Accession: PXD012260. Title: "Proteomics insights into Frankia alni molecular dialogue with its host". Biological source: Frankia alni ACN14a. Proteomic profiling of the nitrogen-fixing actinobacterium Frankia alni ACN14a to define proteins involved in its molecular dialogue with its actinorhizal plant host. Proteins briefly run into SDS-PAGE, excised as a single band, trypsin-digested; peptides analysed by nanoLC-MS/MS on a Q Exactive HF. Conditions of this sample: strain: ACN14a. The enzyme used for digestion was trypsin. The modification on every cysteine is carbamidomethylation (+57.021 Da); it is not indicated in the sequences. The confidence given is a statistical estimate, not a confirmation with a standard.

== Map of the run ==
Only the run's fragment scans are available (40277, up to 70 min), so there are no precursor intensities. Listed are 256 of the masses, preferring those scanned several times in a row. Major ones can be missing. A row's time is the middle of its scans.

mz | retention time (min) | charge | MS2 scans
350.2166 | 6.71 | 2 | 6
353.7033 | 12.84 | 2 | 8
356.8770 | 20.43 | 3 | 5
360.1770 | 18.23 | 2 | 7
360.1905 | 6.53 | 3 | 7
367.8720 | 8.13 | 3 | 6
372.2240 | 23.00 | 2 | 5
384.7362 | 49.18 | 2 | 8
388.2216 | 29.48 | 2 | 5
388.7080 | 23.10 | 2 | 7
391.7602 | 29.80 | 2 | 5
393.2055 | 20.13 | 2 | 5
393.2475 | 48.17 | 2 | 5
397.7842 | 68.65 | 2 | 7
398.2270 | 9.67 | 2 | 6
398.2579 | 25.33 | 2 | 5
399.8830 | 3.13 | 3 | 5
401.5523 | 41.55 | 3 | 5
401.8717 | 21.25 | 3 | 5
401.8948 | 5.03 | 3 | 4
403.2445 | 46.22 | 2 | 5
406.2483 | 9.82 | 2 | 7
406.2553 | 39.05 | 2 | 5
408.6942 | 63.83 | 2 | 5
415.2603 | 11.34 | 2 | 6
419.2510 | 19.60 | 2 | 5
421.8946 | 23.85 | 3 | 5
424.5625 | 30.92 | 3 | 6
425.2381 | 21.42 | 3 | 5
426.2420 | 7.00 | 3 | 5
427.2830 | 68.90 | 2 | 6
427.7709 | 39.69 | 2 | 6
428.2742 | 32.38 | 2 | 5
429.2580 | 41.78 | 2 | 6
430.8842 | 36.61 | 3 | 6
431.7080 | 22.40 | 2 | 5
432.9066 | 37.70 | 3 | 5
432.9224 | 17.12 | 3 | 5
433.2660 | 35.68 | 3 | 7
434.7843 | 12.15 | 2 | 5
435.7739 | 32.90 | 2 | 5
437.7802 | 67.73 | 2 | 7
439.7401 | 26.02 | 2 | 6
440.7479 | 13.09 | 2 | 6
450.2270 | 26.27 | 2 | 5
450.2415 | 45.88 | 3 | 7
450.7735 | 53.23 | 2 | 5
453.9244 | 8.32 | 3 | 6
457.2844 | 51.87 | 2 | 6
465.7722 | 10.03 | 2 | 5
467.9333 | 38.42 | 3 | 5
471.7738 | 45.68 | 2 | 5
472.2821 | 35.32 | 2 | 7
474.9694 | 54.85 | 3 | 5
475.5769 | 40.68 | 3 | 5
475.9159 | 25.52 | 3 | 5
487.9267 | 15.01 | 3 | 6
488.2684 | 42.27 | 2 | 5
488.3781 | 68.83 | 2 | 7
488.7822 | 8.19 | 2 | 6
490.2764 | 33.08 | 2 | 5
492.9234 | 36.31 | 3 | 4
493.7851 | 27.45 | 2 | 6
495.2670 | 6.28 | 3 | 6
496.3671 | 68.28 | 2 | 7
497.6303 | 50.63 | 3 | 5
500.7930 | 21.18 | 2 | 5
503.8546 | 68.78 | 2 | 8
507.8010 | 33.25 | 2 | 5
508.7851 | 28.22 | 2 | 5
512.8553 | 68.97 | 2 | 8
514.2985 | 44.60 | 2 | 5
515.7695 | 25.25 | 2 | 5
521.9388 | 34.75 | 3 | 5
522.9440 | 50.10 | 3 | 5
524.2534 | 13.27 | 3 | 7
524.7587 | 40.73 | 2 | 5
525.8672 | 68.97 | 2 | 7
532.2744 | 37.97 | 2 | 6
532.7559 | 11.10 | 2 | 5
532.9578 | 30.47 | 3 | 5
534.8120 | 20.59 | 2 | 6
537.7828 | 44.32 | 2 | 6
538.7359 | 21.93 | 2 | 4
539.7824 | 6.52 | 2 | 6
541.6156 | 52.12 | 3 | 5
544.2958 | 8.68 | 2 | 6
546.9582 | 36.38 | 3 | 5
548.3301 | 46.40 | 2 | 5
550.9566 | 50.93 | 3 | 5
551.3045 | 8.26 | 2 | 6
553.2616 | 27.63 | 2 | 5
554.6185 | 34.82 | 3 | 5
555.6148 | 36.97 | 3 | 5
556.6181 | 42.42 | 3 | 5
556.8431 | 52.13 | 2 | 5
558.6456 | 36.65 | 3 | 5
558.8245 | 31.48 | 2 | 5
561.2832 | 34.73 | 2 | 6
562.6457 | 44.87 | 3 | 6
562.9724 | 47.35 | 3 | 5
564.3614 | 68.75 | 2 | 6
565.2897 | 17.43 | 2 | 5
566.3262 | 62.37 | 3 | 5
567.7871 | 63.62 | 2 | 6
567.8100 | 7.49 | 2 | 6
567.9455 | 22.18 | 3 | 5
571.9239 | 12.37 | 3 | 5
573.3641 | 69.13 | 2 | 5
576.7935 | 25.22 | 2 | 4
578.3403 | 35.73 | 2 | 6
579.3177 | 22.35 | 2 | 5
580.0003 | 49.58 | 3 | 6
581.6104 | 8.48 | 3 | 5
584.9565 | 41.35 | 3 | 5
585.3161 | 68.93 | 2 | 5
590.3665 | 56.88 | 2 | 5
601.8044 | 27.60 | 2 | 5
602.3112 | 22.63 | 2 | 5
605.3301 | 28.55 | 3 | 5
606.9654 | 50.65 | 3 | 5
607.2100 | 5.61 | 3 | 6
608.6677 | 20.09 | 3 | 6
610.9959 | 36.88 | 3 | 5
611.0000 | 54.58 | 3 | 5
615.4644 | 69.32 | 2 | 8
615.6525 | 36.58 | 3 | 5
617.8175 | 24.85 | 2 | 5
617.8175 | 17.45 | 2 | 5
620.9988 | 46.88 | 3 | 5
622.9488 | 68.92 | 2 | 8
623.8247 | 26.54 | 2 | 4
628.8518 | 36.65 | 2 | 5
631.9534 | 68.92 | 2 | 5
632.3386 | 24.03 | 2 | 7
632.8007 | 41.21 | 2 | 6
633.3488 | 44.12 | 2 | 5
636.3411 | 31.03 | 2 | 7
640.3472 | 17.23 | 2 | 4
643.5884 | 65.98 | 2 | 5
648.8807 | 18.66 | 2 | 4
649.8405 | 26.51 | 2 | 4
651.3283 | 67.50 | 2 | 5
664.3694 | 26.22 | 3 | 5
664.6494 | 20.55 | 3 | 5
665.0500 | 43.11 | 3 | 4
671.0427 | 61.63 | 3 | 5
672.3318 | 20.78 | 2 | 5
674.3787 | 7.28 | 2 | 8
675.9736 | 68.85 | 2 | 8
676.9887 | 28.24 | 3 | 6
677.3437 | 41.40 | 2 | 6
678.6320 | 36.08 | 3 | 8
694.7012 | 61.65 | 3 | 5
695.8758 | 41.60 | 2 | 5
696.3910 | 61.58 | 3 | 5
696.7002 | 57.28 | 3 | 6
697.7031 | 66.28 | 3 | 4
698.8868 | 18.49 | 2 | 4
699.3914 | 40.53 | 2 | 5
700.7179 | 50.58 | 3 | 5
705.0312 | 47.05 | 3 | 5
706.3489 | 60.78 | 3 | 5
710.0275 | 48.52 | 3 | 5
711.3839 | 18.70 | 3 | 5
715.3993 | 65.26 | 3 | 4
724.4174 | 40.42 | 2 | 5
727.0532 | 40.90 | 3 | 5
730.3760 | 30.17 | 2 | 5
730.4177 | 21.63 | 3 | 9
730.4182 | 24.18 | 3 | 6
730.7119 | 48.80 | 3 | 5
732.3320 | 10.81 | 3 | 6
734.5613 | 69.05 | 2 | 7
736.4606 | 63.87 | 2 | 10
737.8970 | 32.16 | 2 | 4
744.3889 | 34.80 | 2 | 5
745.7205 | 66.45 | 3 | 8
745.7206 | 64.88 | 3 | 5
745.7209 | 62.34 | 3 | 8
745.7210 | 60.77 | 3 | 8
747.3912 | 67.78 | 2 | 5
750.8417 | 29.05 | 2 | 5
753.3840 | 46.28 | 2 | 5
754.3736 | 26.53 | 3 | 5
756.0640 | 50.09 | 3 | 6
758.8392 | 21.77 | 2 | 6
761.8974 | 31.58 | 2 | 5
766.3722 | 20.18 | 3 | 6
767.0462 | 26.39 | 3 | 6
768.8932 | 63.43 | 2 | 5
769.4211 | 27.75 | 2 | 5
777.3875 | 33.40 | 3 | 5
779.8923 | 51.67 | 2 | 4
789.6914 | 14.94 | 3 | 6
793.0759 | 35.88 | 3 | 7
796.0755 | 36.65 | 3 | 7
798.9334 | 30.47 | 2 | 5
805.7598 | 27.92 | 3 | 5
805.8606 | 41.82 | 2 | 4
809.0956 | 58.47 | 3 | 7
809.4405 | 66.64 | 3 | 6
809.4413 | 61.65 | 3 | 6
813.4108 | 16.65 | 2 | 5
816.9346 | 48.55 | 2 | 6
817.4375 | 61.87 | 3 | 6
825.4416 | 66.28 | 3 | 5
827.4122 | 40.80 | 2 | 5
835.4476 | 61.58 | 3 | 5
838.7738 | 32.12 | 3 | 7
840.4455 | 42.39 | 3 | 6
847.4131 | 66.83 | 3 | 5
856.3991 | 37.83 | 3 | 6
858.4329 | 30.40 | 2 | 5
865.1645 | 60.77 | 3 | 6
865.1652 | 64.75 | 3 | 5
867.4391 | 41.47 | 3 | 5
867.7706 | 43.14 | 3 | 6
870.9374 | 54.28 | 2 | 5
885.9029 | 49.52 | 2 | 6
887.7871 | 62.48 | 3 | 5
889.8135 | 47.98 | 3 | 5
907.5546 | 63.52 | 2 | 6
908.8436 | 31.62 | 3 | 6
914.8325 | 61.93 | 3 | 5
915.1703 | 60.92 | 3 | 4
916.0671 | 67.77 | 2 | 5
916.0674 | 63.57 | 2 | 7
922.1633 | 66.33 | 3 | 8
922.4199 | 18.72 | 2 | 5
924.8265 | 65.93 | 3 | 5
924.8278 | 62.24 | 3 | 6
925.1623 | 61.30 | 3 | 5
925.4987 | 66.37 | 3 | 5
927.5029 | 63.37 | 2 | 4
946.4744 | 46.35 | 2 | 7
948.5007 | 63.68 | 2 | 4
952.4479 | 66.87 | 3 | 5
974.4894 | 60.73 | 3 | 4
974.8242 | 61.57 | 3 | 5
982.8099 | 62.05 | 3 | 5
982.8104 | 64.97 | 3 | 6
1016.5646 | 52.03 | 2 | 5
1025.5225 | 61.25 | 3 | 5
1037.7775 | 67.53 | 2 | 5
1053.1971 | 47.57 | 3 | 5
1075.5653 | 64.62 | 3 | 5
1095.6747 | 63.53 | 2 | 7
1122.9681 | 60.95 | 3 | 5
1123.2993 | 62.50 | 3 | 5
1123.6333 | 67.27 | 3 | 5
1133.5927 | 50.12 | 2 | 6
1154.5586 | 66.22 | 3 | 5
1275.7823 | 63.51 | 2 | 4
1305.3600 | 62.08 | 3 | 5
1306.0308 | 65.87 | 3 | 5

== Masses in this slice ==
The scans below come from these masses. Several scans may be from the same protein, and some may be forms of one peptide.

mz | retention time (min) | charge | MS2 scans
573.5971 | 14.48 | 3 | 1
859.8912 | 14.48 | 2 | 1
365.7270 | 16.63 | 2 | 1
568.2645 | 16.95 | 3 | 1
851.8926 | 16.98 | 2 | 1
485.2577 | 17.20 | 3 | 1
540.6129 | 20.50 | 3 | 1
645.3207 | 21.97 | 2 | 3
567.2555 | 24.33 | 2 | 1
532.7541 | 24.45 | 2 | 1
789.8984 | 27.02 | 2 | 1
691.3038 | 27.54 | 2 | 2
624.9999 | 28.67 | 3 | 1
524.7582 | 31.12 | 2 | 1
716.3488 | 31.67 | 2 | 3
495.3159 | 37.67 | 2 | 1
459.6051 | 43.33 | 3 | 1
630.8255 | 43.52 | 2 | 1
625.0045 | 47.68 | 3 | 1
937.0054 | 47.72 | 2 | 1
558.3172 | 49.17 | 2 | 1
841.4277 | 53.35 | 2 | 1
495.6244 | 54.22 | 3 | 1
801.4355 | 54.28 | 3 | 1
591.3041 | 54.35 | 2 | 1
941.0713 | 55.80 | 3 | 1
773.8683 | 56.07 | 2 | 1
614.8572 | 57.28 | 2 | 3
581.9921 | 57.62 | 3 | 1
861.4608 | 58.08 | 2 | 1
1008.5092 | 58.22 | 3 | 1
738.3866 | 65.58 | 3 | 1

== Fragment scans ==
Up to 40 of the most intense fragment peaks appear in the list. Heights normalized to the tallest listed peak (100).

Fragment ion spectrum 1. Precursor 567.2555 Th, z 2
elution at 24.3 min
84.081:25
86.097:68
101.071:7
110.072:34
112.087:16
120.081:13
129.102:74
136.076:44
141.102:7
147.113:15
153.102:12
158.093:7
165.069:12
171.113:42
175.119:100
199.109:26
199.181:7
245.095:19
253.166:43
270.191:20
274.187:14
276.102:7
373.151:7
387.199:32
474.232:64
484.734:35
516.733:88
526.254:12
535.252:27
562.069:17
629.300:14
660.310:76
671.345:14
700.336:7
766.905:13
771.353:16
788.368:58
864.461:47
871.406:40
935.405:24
Annotated peaks: y1 = 175.12, y8^2+ = 516.73, y5 = 660.31, y4 = 474.23, y6 = 788.37, a2 = 171.11, y7-CH4SO = 871.41, y8-CH4SO^2+ = 484.73, y3 = 387.20, b2 = 199.11, y7 = 935.41, internal PM(+15.99) = 245.10, R-NH3 immonium = 112.09, internal M(+15.99)Q = 276.10, internal PM(+15.99)Q = 373.15, y1-NH3 = 158.09, Q immonium = 101.07
Likeliest peptide: TPM(+15.99)QWSPDR
Match probability: 99%

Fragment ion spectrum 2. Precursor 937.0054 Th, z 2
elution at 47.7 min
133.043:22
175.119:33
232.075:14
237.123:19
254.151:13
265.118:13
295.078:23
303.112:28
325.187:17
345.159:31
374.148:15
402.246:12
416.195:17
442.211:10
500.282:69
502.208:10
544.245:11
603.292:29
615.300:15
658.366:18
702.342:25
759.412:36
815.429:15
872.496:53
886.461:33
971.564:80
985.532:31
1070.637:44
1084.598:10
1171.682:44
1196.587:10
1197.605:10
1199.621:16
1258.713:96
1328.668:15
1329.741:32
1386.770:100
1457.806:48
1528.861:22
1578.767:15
Annotated peaks: y15 = 1386.77, y13 = 1258.71, y10 = 971.56, y9 = 872.50, y16 = 1457.81, y12 = 1171.68, y11 = 1070.64, y8 = 759.41, y1 = 175.12, y14 = 1329.74, b3 = 345.16, internal ACA = 303.11, y17 = 1528.86, C(cam) immonium = 133.04, y7 = 658.37, b4 = 416.20, internal ACAA = 374.15, internal AC = 232.08, y4 = 402.25
Likeliest peptide: LACAAGASTVVLTNAAGGLR
Match probability: 99%

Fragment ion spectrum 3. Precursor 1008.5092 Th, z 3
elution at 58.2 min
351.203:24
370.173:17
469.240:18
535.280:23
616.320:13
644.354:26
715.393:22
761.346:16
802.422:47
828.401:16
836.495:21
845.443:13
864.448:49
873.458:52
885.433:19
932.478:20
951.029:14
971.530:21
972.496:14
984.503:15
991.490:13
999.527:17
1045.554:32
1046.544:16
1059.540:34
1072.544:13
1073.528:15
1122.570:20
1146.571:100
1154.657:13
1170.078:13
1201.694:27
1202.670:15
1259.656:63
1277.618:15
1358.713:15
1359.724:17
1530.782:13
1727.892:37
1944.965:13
Annotated peaks: no assignments
Likeliest peptide: unidentified

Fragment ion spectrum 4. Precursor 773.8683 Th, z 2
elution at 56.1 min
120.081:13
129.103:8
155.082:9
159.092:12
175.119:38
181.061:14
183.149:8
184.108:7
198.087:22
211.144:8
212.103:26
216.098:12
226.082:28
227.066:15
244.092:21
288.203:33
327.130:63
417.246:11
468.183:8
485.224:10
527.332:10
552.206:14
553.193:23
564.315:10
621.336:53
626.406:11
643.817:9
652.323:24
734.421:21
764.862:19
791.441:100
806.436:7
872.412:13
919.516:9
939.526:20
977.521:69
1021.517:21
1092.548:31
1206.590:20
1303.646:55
Annotated peaks: y7 = 791.44, y8 = 977.52, internal DPN = 327.13, y11 = 1303.65, y5 = 621.34, y1 = 175.12, y2 = 288.20, y9 = 1092.55, b2-H2O = 226.08, internal PN = 212.10, y11^2+ = 652.32, b5-NH3 = 553.19, b2 = 244.09, y6 = 734.42, y10 = 1206.59, p-H2O^2+ = 764.86, b2-NH3 = 227.07, b5-H2O = 552.21, F immonium = 120.08, W immonium = 159.09, a2 = 216.10, y3 = 417.25, y4 = 564.32, y11-NH3^2+ = 643.82, internal PN-CO = 184.11
Likeliest peptide: QDPNDWGLGFEIR
Match probability: 99%

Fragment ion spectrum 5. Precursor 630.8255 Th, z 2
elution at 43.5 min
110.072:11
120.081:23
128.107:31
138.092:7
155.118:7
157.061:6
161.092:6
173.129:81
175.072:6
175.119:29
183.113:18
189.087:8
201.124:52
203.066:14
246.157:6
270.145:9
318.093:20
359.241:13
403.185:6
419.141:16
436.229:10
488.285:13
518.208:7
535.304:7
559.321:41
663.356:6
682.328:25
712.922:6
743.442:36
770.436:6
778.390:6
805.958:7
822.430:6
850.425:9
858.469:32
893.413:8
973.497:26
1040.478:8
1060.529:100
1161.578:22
Annotated peaks: y10 = 1060.53, a2 = 173.13, b2 = 201.12, y5 = 559.32, y7 = 743.44, y8 = 858.47, y1 = 175.12, y9 = 973.50, y11 = 1161.58, internal SDD = 318.09, b2-H2O = 183.11, internal TSDD = 419.14, internal SD = 203.07, y4 = 488.29, y3 = 359.24, b3-H2O = 270.15, internal TS = 189.09, b5 = 518.21, y2 = 246.16, internal SD-CO = 175.07, internal TS-CO = 161.09, b4 = 403.19
Likeliest peptide: VTSDDIAAELAR
Match probability: 99%

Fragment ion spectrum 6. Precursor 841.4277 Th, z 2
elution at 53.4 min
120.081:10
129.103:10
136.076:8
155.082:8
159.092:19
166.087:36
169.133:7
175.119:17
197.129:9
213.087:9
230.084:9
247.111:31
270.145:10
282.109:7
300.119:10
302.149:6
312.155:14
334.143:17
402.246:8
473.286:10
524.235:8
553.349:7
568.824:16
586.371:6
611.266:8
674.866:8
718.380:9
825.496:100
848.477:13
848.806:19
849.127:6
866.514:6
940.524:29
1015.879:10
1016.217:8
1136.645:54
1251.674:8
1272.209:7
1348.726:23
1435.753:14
Annotated peaks: y9 = 825.50, y12 = 1136.65, b2 = 247.11, y10 = 940.52, y14 = 1348.73, y1 = 175.12, b3 = 334.14, y12^2+ = 568.82, internal DPV = 312.16, y15 = 1435.75, internal SPD = 300.12, y5 = 473.29, b3-CH4SO = 270.15, internal PV = 197.13, y15^2+ = 718.38, internal PD = 213.09, internal PDPVD = 524.24, y13 = 1251.67, y4 = 402.25, y14^2+ = 674.87, internal PV-CO = 169.13, internal SPD-H2O = 282.11, y6 = 586.37
Likeliest peptide: VM(+15.99)SPDPVDPAALAGLGR
Match probability: 90%

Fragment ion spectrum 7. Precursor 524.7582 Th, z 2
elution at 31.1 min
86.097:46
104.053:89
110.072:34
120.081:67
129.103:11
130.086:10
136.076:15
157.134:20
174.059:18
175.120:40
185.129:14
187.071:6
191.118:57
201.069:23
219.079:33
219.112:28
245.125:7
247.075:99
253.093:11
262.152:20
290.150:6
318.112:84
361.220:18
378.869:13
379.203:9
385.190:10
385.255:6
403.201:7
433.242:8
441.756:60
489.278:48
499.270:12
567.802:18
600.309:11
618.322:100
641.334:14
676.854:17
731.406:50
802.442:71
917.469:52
Annotated peaks: y5 = 618.32, b2 = 247.08, M immonium = 104.05, b3 = 318.11, y7 = 802.44, y8 = 917.47, y6 = 731.41, y4 = 489.28, L/I immonium = 86.10, y1 = 175.12, a2 = 219.08, internal AL-CO = 157.13, y2 = 262.15, y3 = 361.22, internal AL = 185.13, y5-H2O = 600.31, y2-NH3 = 245.13, internal DA = 187.07
Likeliest peptide: MDALEQVSR
Match probability: 99%

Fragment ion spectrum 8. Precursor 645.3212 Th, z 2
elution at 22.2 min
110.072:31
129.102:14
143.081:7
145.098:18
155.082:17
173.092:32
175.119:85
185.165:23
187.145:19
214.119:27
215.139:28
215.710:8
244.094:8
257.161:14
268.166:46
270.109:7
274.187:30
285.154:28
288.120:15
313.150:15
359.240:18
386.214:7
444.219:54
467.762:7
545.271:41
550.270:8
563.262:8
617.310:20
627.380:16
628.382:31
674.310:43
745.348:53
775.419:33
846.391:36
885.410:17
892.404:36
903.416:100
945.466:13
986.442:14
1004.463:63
Annotated peaks: y9 = 903.42, y1 = 175.12, y10 = 1004.46, y4 = 444.22, y7 = 745.35, b3-H2O = 268.17, y6 = 674.31, y5 = 545.27, y8 = 846.39, b2 = 173.09, internal TL = 215.14, internal TL-CO = 187.15, a2 = 145.10, y9-H2O = 885.41, b2-H2O = 155.08, y11-H2O^2+ = 550.27, internal PGD = 270.11
Likeliest peptide: ATLTGTAETPGDR
Match probability: 99%

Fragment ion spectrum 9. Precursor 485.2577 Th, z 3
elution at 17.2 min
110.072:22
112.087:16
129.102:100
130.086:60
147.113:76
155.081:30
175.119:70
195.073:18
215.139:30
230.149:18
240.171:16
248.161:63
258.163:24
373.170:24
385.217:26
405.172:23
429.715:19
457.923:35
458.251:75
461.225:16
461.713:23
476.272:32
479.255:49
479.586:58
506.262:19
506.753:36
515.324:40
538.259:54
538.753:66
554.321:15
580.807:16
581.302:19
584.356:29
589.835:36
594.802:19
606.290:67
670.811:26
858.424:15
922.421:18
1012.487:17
Annotated peaks: y1-H2O = 129.10, y1 = 147.11, b10-NH3^2+ = 538.75, y2 = 248.16, y1-NH3 = 130.09, p-NH3^3+ = 479.59, b10-H2O^2+ = 538.26, p-H2O^3+ = 479.26, y5 = 515.32, y11^2+ = 589.84, internal IT = 215.14, internal PG = 155.08, y5^2+ = 258.16, b7-NH3^2+ = 405.17, b8-NH3^2+ = 461.71, H immonium = 110.07, b11-H2O^2+ = 594.80, b8-NH3 = 922.42, y2-H2O = 230.15, b8-H2O^2+ = 461.23, R-NH3 immonium = 112.09, y10^2+ = 554.32
Likeliest peptide: QM(+15.99)AHRGELPGITK
Match probability: 90%

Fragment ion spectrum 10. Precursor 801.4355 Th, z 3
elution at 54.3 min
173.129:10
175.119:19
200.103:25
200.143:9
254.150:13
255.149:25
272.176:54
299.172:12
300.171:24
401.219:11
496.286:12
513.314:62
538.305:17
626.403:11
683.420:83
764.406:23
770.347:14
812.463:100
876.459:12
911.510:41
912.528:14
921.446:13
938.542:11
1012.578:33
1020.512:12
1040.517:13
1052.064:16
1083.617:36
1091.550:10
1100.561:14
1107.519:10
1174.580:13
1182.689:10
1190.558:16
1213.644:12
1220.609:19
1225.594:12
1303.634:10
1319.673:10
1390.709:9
Annotated peaks: y8 = 812.46, y7 = 683.42, y5 = 513.31, a2 = 272.18, y11 = 1083.62, y10 = 1012.58, b2 = 300.17, b12 = 1220.61, y1 = 175.12, y22^2+ = 1052.06, y5-NH3 = 496.29, b3 = 401.22, y6 = 626.40, b11 = 1107.52, b13 = 1319.67, y12 = 1182.69, b14 = 1390.71
Likeliest peptide: WLTAGESHGPALVATVEGLPAGIR
Match probability: 90%
Likely interfering peptide: THLMDATPVTLGQEFGGYAAAVR, 3+, precursor 802.40. Ions: y8 = 764.41, b7 = 770.35, y10 = 1040.52, y12 = 1225.59

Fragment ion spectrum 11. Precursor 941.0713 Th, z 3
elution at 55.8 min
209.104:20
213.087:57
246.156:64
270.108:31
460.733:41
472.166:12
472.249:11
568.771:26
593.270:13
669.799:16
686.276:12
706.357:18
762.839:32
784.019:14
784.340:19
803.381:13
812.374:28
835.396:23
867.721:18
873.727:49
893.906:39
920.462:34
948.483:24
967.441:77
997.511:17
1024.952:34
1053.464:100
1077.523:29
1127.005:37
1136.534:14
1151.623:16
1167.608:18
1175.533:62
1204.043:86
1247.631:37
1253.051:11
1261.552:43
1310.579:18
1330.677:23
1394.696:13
Annotated peaks: y17^2+ = 1053.46, y20^2+ = 1204.04, y15^2+ = 967.44, y2 = 246.16, y19^2+ = 1175.53, internal DP = 213.09, y21^2+ = 1261.55, y7^2+ = 460.73, y14^2+ = 893.91, y18^2+ = 1127.01, y7 = 920.46, y16^2+ = 1024.95, y12^2+ = 762.84, internal PDG = 270.11, y13^2+ = 812.37, y9^2+ = 568.77, y11^2+ = 669.80, y9 = 1136.53, b5 = 472.17, y4 = 472.25
Likeliest peptide: SDPDGPFGDFYVWSDTDERYPEAR
Match probability: 99%

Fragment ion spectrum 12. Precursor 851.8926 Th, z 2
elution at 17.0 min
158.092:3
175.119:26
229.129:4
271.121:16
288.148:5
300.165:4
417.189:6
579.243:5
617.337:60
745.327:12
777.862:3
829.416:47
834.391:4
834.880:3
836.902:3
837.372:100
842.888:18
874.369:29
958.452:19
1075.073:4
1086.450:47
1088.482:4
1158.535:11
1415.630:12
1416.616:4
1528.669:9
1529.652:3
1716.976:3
Annotated peaks: y7 = 617.34, y9 = 829.42, b9 = 1086.45, b7 = 874.37, y1 = 175.12, y10 = 958.45, p-H2O^2+ = 842.89, b2-NH3 = 271.12, y14 = 1415.63, b6 = 745.33, y12 = 1158.54, b15 = 1528.67, b3 = 417.19, b2 = 288.15, b10^2+ = 579.24, y2-NH3 = 229.13, y3-NH3 = 300.17, y15-NH3^2+ = 777.86, y1-NH3 = 158.09
Likeliest peptide: MREQAEEPDAAASAAR
Match probability: 99%

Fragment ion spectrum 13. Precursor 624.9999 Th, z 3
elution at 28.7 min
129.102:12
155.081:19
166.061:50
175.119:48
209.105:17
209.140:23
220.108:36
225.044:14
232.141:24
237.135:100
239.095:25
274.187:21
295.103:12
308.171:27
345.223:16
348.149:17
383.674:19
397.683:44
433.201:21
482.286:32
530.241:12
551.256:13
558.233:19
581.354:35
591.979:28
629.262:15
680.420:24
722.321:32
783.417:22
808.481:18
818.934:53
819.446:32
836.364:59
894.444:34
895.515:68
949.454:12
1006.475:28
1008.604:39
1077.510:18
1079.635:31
Annotated peaks: b2 = 237.14, y8 = 895.52, y15^2+ = 818.93, y1 = 175.12, b7^2+ = 397.68, y9 = 1008.60, y5 = 581.35, y4 = 482.29, y10 = 1079.64, y16^3+ = 591.98, b3 = 308.17, y6 = 680.42, a2 = 209.14, y14^2+ = 783.42, y2 = 274.19, b8^2+ = 433.20, y7 = 808.48, internal HA = 209.11, y3 = 345.22
Likeliest peptide: VHAYEGHALSQVVHAVR
Match probability: 99%

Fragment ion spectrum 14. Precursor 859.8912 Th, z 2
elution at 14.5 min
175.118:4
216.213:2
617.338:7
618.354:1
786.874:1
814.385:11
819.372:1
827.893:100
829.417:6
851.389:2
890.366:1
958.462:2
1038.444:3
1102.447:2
Compared with scan 12, this peptide measures about 16.00 Da heavier. The peaks in common include scan 12's y1, y7, y9 and y10. Moved by the same mass: that scan's b7 to 890.37, b9 to 1102.45.
Annotated peaks: p-CH4SO^2+ = 827.89, y7 = 617.34, y9 = 829.42, y1 = 175.12, b9-CH4SO = 1038.44, p-NH3^2+ = 851.39, y10 = 958.46, b9 = 1102.45, b7 = 890.37
Likeliest peptide: M(+15.99)REQAEEPDAAASAAR
Match probability: 90%

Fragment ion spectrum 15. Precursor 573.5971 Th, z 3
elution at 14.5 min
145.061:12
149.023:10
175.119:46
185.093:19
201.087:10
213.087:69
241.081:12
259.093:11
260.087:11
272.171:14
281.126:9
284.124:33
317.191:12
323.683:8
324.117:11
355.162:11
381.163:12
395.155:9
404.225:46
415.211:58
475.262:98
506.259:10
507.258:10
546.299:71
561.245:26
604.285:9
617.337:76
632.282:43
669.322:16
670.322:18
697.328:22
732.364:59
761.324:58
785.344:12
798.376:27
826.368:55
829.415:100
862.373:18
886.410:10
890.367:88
Same neutral mass as scan 14, in a different charge state and at about the same time. Shared peaks include scan 14's b7, y1, y7 and y9.
Annotated peaks: y9 = 829.42, y5 = 475.26, b7 = 890.37, y7 = 617.34, y6 = 546.30, internal PD = 213.09, y8 = 732.36, b6 = 761.32, y9^2+ = 415.21, b7-CH4SO = 826.37, y4 = 404.23, y1 = 175.12, b5 = 632.28, internal PDA = 284.12, b4 = 561.25, b6-CH4SO = 697.33, internal PD-CO = 185.09, a7 = 862.37, internal EE-H2O = 241.08, y3 = 317.19, b6^2+ = 381.16, internal PDAA = 355.16, internal EE = 259.09, internal AE = 201.09, b4^2+ = 281.13, a5 = 604.29
Likeliest peptide: M(+15.99)REQAEEPDAAASAAR
Match probability: 99%

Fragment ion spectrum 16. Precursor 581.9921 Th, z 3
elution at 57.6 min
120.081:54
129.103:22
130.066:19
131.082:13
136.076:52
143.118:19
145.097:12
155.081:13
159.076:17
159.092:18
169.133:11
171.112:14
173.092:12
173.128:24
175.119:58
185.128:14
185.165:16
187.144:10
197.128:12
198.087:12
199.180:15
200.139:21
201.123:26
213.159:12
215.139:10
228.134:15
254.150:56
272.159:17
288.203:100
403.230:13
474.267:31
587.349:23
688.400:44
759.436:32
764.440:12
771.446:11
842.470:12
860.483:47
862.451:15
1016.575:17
Annotated peaks: y2 = 288.20, y1 = 175.12, b3-H2O = 254.15, y8 = 860.48, y6 = 688.40, y7 = 759.44, y4 = 474.27, internal SL = 201.12, internal SL-CO = 173.13, y5 = 587.35, b3 = 272.16, b2 = 159.08, y10 = 1016.58, internal LV-CO = 185.17, internal AGV = 228.13, internal LA = 185.13, internal TA-H2O = 155.08, a2 = 131.08, y3 = 403.23, internal TL-H2O = 197.13, internal LV = 213.16, internal TA-CO = 145.10, y8-H2O = 842.47, internal TA = 173.09, internal TL-CO = 187.14, internal TL = 215.14
Likeliest peptide: ASLVGSAAAGVTATLADLR
Match probability: 99%

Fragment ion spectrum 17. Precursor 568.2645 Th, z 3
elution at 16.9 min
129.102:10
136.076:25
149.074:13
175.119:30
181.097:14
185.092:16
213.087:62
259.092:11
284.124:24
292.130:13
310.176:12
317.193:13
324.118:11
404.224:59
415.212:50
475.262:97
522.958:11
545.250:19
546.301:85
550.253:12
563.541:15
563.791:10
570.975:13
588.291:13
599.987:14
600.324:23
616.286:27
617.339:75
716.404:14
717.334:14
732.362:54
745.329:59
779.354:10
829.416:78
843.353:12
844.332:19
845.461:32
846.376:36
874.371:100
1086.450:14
The same neutral mass as scan 12, at another charge and at about the same time. Recurring here: that scan's b6, b7, b9, y1, y7 and y9.
Annotated peaks: b7 = 874.37, y5 = 475.26, y6 = 546.30, y9 = 829.42, y7 = 617.34, internal PD = 213.09, y4 = 404.22, b6 = 745.33, y8 = 732.36, y9^2+ = 415.21, a7 = 846.38, y1 = 175.12, b5 = 616.29, internal PDA = 284.12, b4 = 545.25, internal PD-CO = 185.09, a6 = 717.33, b9 = 1086.45, a5 = 588.29, y3 = 317.19, internal EE = 259.09
Likeliest peptide: MREQAEEPDAAASAAR
Match probability: 99%

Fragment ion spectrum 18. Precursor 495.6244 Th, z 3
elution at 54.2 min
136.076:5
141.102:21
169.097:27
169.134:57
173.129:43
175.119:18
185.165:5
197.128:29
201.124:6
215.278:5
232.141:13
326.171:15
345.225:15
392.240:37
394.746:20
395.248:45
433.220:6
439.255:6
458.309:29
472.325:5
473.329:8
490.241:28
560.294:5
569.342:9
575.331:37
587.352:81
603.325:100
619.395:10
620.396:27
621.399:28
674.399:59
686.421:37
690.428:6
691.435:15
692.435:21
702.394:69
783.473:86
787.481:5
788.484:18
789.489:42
Annotated peaks: b5 = 603.33, y7 = 783.47, y5 = 587.35, b6 = 702.39, a6 = 674.40, internal VP-CO = 169.13, y7^2+ = 392.24, y6 = 686.42, a5 = 575.33, y4 = 458.31, internal VP = 197.13, b4 = 490.24, y1 = 175.12, internal PVE = 326.17, y3 = 345.23, y2 = 232.14, y5-H2O = 569.34, internal PVEL = 439.26, b3 = 433.22
Likeliest peptide: RFEGLVPVELLGR
Match probability: 99%
Likely interfering peptide: SIPAFAILR, 2+, precursor 494.30. Ions: b2 = 201.12, y4 = 472.33, y5 = 619.40, y6 = 690.43, y7 = 787.48

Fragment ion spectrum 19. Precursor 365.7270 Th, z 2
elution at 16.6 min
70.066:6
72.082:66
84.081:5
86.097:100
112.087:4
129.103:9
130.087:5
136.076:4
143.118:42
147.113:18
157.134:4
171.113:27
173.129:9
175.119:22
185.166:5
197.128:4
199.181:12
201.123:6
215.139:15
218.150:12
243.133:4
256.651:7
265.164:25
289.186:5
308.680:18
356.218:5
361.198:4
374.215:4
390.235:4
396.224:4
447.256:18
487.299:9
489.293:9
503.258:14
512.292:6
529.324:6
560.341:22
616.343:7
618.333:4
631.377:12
Annotated peaks: L/I immonium = 86.10, V immonium = 72.08, a2 = 143.12, b2 = 171.11, y6 = 560.34, y1 = 147.11, y5 = 447.26, y2 = 218.15, y7 = 631.38, y1-H2O = 129.10, y2-NH3 = 201.12, K-NH3 immonium = 84.08, y3 = 289.19, y1-NH3 = 130.09, y4 = 390.24
Likeliest peptide: VALGTAAK
Match probability: 99%

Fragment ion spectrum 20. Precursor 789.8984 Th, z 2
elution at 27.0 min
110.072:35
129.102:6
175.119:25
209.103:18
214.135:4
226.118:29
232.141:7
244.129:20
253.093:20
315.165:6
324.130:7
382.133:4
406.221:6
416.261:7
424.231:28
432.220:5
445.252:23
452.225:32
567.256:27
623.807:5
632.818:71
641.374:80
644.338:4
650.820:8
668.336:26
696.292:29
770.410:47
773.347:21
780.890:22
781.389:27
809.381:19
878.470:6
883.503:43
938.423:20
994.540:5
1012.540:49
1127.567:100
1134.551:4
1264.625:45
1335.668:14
Annotated peaks: y11 = 1127.57, y7 = 641.37, y12^2+ = 632.82, y10 = 1012.54, y8 = 770.41, y12 = 1264.63, y9 = 883.50, H immonium = 110.07, b5 = 452.23, b3-H2O = 226.12, b7 = 696.29, a5 = 424.23, p-NH3^2+ = 781.39, b6 = 567.26, y13^2+ = 668.34, y1 = 175.12, y5 = 445.25, p-H2O^2+ = 780.89, b3 = 244.13, b9 = 938.42, internal HD = 253.09, b8 = 809.38, internal AH = 209.10, y13 = 1335.67, y2 = 232.14, internal AHD = 324.13, b4 = 315.17, y12-H2O^2+ = 623.81, y10-H2O = 994.54, b11 = 1134.55, internal HDE = 382.13
Likeliest peptide: GSVAHDEIEPVGGVGR
Match probability: 99%

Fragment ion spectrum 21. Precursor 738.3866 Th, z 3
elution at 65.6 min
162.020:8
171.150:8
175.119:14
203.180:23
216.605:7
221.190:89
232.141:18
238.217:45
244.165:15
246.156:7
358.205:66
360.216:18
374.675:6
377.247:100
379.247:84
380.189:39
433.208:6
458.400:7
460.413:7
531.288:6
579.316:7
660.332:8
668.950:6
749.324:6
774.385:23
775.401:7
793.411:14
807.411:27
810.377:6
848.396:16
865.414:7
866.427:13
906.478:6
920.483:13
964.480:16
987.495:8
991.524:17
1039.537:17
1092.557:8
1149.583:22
Annotated peaks: no assignments
Likeliest peptide: no confident match
Several fragments fit a peptide of similar m/z: QEGNHTVVVVGGEIDVYTAPK, 3+, precursor 738.04. Ions: y2 = 244.17, y5 = 579.32, y7 = 793.41, b8 = 865.41, b9 = 964.48, y10 = 1092.56, y11 = 1149.58

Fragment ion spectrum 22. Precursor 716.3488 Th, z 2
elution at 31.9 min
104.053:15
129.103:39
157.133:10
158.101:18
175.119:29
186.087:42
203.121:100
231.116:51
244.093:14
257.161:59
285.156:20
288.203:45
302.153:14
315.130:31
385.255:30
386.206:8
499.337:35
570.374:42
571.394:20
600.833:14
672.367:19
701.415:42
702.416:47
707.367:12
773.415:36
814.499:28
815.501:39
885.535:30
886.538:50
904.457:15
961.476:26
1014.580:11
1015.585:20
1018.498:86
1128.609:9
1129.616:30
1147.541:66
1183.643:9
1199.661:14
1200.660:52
Annotated peaks: y10 = 1018.50, y11 = 1147.54, a4 = 257.16, y2 = 288.20, b3 = 186.09, y7 = 773.42, y3 = 385.26, y1 = 175.12, y9 = 961.48, b4 = 285.16, y6 = 672.37, y8 = 904.46, M immonium = 104.05, internal EGG = 244.09
Likeliest peptide: AGGVEGGMTTGEPLR
Match probability: 99%
Likely interfering peptide: MVANEALMAPVRK, 2+, precursor 715.39. Ions: b2 = 231.12, b3 = 302.15, y4 = 499.34, y5 = 570.37, y6 = 701.42, y7 = 814.50, y8 = 885.54, y9 = 1014.58, y11 = 1199.66

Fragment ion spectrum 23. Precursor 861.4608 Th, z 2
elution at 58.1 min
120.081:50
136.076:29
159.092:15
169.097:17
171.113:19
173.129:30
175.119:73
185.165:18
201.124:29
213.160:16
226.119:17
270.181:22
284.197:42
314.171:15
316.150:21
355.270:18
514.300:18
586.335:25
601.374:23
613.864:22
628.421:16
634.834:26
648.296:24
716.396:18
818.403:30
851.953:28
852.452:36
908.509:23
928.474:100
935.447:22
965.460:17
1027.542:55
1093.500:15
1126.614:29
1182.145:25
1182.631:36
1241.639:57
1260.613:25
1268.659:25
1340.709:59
Annotated peaks: y1 = 175.12, F immonium = 120.08, internal LLG = 284.20, p-NH3^2+ = 852.45, p-H2O^2+ = 851.95, y11^2+ = 613.86, y6 = 628.42, b9 = 1093.50, internal DVV = 314.17
Likeliest peptide: MSFERDVVELLGGLR via the M+1 peak
Match probability: 50%
Runners-up: something unlisted (50%)

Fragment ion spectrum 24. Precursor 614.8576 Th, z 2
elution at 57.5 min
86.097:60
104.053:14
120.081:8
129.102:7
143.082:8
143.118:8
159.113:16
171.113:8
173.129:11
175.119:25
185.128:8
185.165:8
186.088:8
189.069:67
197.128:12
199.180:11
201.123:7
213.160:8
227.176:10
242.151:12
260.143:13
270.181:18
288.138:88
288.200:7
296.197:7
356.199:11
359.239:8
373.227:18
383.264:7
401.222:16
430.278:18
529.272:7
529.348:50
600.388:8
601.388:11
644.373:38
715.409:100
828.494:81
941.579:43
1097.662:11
Annotated peaks: y7 = 715.41, b3 = 288.14, y8 = 828.49, b2 = 189.07, L/I immonium = 86.10, y5 = 529.35, y9 = 941.58, y6 = 644.37, y4 = 430.28, a4 = 373.23, internal GVL = 270.18, b4 = 401.22, M immonium = 104.05, a3 = 260.14, internal VAA = 242.15, internal LL-CO = 199.18, y11 = 1097.66, internal LL = 227.18, internal VA-CO = 143.12, y3 = 359.24, internal VL-CO = 185.17, internal AA = 143.08, internal VL = 213.16, internal VA = 171.11, internal LA = 185.13, y2 = 288.20, internal GVLL = 383.26
Likeliest peptide: MGVLLADVAARL
Match probability: 99%

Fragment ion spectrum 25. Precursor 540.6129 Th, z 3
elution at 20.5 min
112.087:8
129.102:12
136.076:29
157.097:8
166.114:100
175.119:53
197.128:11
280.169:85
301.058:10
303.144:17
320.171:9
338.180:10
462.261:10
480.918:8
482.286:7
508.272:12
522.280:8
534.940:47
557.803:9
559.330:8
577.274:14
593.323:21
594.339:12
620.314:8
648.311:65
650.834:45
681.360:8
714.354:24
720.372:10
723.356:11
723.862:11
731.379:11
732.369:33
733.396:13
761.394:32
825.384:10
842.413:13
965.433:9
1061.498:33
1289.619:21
Annotated peaks: y2^2+ = 166.11, y4^2+ = 280.17, b6 = 648.31, y1 = 175.12, p-NH3^3+ = 534.94, y12^2+ = 650.83, b10 = 1061.50, b7 = 761.39, Y immonium = 136.08, y6-NH3 = 714.35, b12 = 1289.62, y11^2+ = 593.32, b2-NH3 = 303.14, b5 = 577.27, a7 = 733.40, y7-NH3 = 842.41, y6 = 731.38, b13^2+ isotope = 723.86, b13^2+ = 723.36, y13-NH3^2+ = 720.37, y10^2+ = 557.80, b2 = 320.17, a6 = 620.31, y9^2+ = 522.28, R-NH3 immonium = 112.09, y4 = 559.33
Likeliest peptide: YRDAAALQGDVERR
Match probability: 99%

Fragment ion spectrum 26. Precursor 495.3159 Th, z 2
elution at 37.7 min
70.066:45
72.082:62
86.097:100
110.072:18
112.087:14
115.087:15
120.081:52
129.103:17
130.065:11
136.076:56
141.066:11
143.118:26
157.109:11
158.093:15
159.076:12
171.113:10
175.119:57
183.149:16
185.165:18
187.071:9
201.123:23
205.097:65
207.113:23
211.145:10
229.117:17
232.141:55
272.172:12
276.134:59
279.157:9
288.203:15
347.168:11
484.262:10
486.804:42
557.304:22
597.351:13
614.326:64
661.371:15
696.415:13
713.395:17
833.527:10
Annotated peaks: L/I immonium = 86.10, V immonium = 72.08, y1 = 175.12, Y immonium = 136.08, y2 = 232.14, p-NH3^2+ = 486.80, y1-NH3 = 158.09, R-NH3 immonium = 112.09, y1-H2O = 157.11, y7 = 833.53
Likeliest peptide: RLLVYLGR
Match probability: 90%
Likely interfering peptide: FGAVGPLDGR, 2+, precursor 494.76. Ions: b2 = 205.10, b3 = 276.13, y3 = 347.17, y5 = 557.30, y6 = 614.33, y7 = 713.40

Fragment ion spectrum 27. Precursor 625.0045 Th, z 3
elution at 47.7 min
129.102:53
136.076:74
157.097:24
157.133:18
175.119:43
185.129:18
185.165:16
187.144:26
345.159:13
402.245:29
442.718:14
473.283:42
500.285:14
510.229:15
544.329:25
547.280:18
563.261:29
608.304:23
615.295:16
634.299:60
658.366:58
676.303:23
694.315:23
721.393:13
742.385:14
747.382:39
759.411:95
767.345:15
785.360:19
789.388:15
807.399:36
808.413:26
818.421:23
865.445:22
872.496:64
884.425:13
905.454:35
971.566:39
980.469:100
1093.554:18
The same neutral mass as scan 2, at another charge and at about the same time. Shared peaks include that scan's b3, y1, y4, y7, y8, y9 and y10.
Annotated peaks: y8 = 759.41, y9 = 872.50, y7 = 658.37, y1 = 175.12, y5 = 473.28, y10 = 971.57, y4 = 402.25, b9-H2O = 785.36, b2 = 185.13, a2 = 157.13, b7 = 615.30, y8-NH3 = 742.39, b3 = 345.16, b10-H2O = 884.43
Likeliest peptide: LACAAGASTVVLTNAAGGLR
Match probability: 99%
Likely interfering peptide: LHSGDPSLYSALAEQMR, 3+, precursor 625.64. Ions: b5 = 510.23, y4 = 563.26, y5 = 634.30, b7 = 694.32, y6 = 747.38, b8 = 807.40, y7 = 818.42, y8 = 905.45

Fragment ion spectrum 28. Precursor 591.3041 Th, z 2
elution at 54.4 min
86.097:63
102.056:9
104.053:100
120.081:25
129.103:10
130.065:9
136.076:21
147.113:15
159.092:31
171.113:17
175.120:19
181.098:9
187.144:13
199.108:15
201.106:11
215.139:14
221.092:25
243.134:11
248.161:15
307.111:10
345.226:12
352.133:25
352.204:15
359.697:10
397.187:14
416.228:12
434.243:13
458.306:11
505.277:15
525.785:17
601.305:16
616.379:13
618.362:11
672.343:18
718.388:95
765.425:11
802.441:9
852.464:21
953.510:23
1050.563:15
Annotated peaks: M immonium = 104.05, L/I immonium = 86.10, W immonium = 159.09, F immonium = 120.08, y8 = 953.51, y7 = 852.46, y9^2+ = 525.79, internal PT-CO = 171.11, y4 = 505.28, y9 = 1050.56, internal PT = 199.11, y2 = 248.16, y1 = 147.11, y3 = 434.24, y3-H2O = 416.23, a2 = 201.11, y5 = 618.36, y6 = 765.43, y1-H2O = 129.10, internal PT-H2O = 181.10
Likeliest peptide: MPTSFLAWTK
Match probability: 99%

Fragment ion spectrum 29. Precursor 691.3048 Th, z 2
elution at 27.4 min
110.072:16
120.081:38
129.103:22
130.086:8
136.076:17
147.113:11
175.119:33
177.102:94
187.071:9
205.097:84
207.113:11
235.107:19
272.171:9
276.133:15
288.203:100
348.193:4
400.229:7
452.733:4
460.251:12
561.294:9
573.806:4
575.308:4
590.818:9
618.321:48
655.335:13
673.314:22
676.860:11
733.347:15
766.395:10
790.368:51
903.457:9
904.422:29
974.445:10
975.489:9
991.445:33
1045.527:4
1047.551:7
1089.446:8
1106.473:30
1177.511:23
Annotated peaks: y2 = 288.20, a2 = 177.10, b2 = 205.10, y8 = 790.37, y6 = 618.32, F immonium = 120.08, y10 = 991.45, y1 = 175.12, y11 = 1106.47, y12 = 1177.51, y7 = 733.35, b3 = 276.13, y4 = 460.25, internal AD = 187.07, y5 = 561.29, y11-NH3 = 1089.45
Likeliest peptide: GFADSNGDGTGDIR
Match probability: 99%

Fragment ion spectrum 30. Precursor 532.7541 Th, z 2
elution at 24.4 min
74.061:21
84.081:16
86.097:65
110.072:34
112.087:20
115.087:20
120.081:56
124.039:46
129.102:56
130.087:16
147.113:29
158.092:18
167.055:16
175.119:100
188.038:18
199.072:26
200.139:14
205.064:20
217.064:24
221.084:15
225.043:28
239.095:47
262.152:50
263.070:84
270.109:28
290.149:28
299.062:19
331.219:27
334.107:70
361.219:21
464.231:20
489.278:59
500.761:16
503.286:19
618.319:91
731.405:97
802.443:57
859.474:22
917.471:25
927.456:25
Relative to scan 7, this peptide measures about 15.99 Da heavier. Recurring here: scan 7's y1, y2, y3, y4, y5, y6, y7 and y8. Shifted by that mass: scan 7's b2 to 263.07, b3 to 334.11.
Annotated peaks: y1 = 175.12, y6 = 731.41, y5 = 618.32, b2 = 263.07, b3 = 334.11, L/I immonium = 86.10, y4 = 489.28, y7 = 802.44, y2 = 262.15, b3-CH4SO = 270.11, b2-CH4SO = 199.07, y8 = 917.47, y3 = 361.22, R-NH3 immonium = 112.09, y1-NH3 = 158.09
Likeliest peptide: M(+15.99)DALEQVSR
Match probability: 99%

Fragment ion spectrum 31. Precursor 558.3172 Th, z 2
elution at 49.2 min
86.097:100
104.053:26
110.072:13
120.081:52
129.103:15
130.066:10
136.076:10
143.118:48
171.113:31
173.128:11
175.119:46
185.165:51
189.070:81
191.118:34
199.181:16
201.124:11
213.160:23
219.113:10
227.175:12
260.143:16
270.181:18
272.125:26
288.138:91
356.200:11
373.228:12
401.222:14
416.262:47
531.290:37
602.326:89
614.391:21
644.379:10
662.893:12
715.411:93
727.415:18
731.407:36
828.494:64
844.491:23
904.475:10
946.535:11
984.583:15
Against scan 24, this peptide measures about 113.08 Da lighter. The peaks in common include that scan's b2, b3 and b4. Moved by the same mass: scan 24's y2 to 175.12 (y1 here), y5 to 416.26 (y4 here), y6 to 531.29 (y5 here), y7 to 602.33 (y6 here), y8 to 715.41 (y7 here).
Annotated peaks: L/I immonium = 86.10, y7 = 715.41, b3 = 288.14, y6 = 602.33, b2 = 189.07, y8 = 828.49, internal VL-CO = 185.17, internal VA-CO = 143.12, y4 = 416.26, y1 = 175.12, y5 = 531.29, internal VA = 171.11, M immonium = 104.05, internal VL = 213.16, internal GVL = 270.18, internal LL-CO = 199.18, a3 = 260.14, y10 = 984.58, b4 = 401.22, a4 = 373.23, internal LL = 227.18
Likeliest peptide: MGVLLADVAAR
Match probability: 99%

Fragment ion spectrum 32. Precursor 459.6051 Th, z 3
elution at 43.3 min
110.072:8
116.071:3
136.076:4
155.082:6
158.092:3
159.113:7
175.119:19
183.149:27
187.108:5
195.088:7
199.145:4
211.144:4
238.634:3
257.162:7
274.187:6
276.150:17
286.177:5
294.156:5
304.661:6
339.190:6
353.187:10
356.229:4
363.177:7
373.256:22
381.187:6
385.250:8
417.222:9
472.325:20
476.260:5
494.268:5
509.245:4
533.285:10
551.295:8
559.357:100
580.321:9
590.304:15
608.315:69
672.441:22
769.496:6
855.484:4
Annotated peaks: y5 = 559.36, b7 = 608.32, internal PI-CO = 183.15, y3 = 373.26, y6 = 672.44, y4 = 472.33, y1 = 175.12, b6^2+ = 276.15, b7-H2O = 590.30, b6-H2O = 533.29, b8^2+ = 353.19, a7 = 580.32, H immonium = 110.07, y7^2+ = 385.25, b6 = 551.30, y2-NH3 = 257.16, b4-H2O = 363.18, internal VS-CO = 159.11, b2 = 195.09, b4 = 381.19, y7 = 769.50, y2 = 274.19, internal GP = 155.08, b7^2+ = 304.66, b5 = 494.27, internal VS = 187.11, internal SVV = 286.18, b5-H2O = 476.26, b3 = 294.16, internal PI = 211.14, y3-NH3 = 356.23, internal VV = 199.15, y1-NH3 = 158.09, b5-H2O^2+ = 238.63
Likeliest peptide: HGVSLGGPISVVVR
Match probability: 99%

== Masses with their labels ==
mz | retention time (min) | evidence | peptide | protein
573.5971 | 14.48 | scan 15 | M(+15.99)REQAEEPDAAASAAR | deoD
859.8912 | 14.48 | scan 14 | M(+15.99)REQAEEPDAAASAAR | deoD
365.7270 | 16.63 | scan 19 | VALGTAAK | aroC
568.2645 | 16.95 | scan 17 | MREQAEEPDAAASAAR | deoD
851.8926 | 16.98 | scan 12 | MREQAEEPDAAASAAR | deoD
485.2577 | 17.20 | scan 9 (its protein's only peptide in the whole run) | QM(+15.99)AHRGELPGITK | rpsZ (rests on one peptide)
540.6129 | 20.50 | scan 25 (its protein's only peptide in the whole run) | YRDAAALQGDVERR | Uncharacterized protein (Q0RRE3) (rests on one peptide)
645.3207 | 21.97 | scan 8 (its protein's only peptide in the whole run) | ATLTGTAETPGDR | Raf kinase inhibitor homologous protein (Q0RIP3) (rests on one peptide)
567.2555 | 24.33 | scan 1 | TPM(+15.99)QWSPDR | treS
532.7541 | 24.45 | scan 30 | M(+15.99)DALEQVSR | Beta-lactamase-related domain-containing protein (Q0RRI7)
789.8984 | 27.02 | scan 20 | GSVAHDEIEPVGGVGR | aroC
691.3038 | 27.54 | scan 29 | GFADSNGDGTGDIR | treS
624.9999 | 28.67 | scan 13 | VHAYEGHALSQVVHAVR | deoD
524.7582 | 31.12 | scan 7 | MDALEQVSR | Beta-lactamase-related domain-containing protein (Q0RRI7)
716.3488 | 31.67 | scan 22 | AGGVEGGMTTGEPLR | aroC
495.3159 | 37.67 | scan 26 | RLLVYLGR | deoD
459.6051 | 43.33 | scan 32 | HGVSLGGPISVVVR | aroC
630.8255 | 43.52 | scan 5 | VTSDDIAAELAR | aroC
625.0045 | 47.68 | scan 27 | LACAAGASTVVLTNAAGGLR | deoD
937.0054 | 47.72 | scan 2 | LACAAGASTVVLTNAAGGLR | deoD
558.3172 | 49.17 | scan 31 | MGVLLADVAAR | deoD
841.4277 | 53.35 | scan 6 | VM(+15.99)SPDPVDPAALAGLGR | aroC
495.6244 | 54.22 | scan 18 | RFEGLVPVELLGR | treS
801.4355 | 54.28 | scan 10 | WLTAGESHGPALVATVEGLPAGIR | aroC
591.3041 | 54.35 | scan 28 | MPTSFLAWTK | treS
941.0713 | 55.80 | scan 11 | SDPDGPFGDFYVWSDTDERYPEAR | treS
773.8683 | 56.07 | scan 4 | QDPNDWGLGFEIR | Beta-lactamase-related domain-containing protein (Q0RRI7)
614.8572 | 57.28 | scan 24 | MGVLLADVAARL | deoD
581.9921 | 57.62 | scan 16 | ASLVGSAAAGVTATLADLR | Beta-lactamase-related domain-containing protein (Q0RRI7)
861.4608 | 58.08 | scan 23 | MSFERDVVELLGGLR via the M+1 peak (only a guess) | aroC, if the peptide is right
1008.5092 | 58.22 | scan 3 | not assigned | -
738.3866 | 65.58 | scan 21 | not assigned | -

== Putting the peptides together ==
- Scans 1, 11, 18, 28 and 29: 5 peptides of maltose alpha-D-glucosyltransferase (treS, Q0RDE4). These scans cover residues 71-84, 169-192, 445-453, 488-497 and 555-567 of its 600 residues.
- Scans 2, 12, 13, 14, 15, 17, 24, 26, 27 and 31: 6 peptides of Purine nucleoside phosphorylase (deoD, Q0RRF7). These scans cover residues 1-16, 83-127 and 259-270 of its 270 residues.
- Scans 4, 7, 16 and 30: 3 peptides of Beta-lactamase-related domain-containing protein (FRAAL1170, Q0RRI7). These scans cover residues 1-9, 144-162 and 200-212 of its 285 residues.
- Scans 5, 6, 10, 19, 20, 22 and 32: 7 peptides of Chorismate synthase (aroC, Q0RF70). These scans cover residues 4-39, 65-78, 88-104, 145-152, 273-288 and 297-311 of its 394 residues. Scan 23 may belong here too.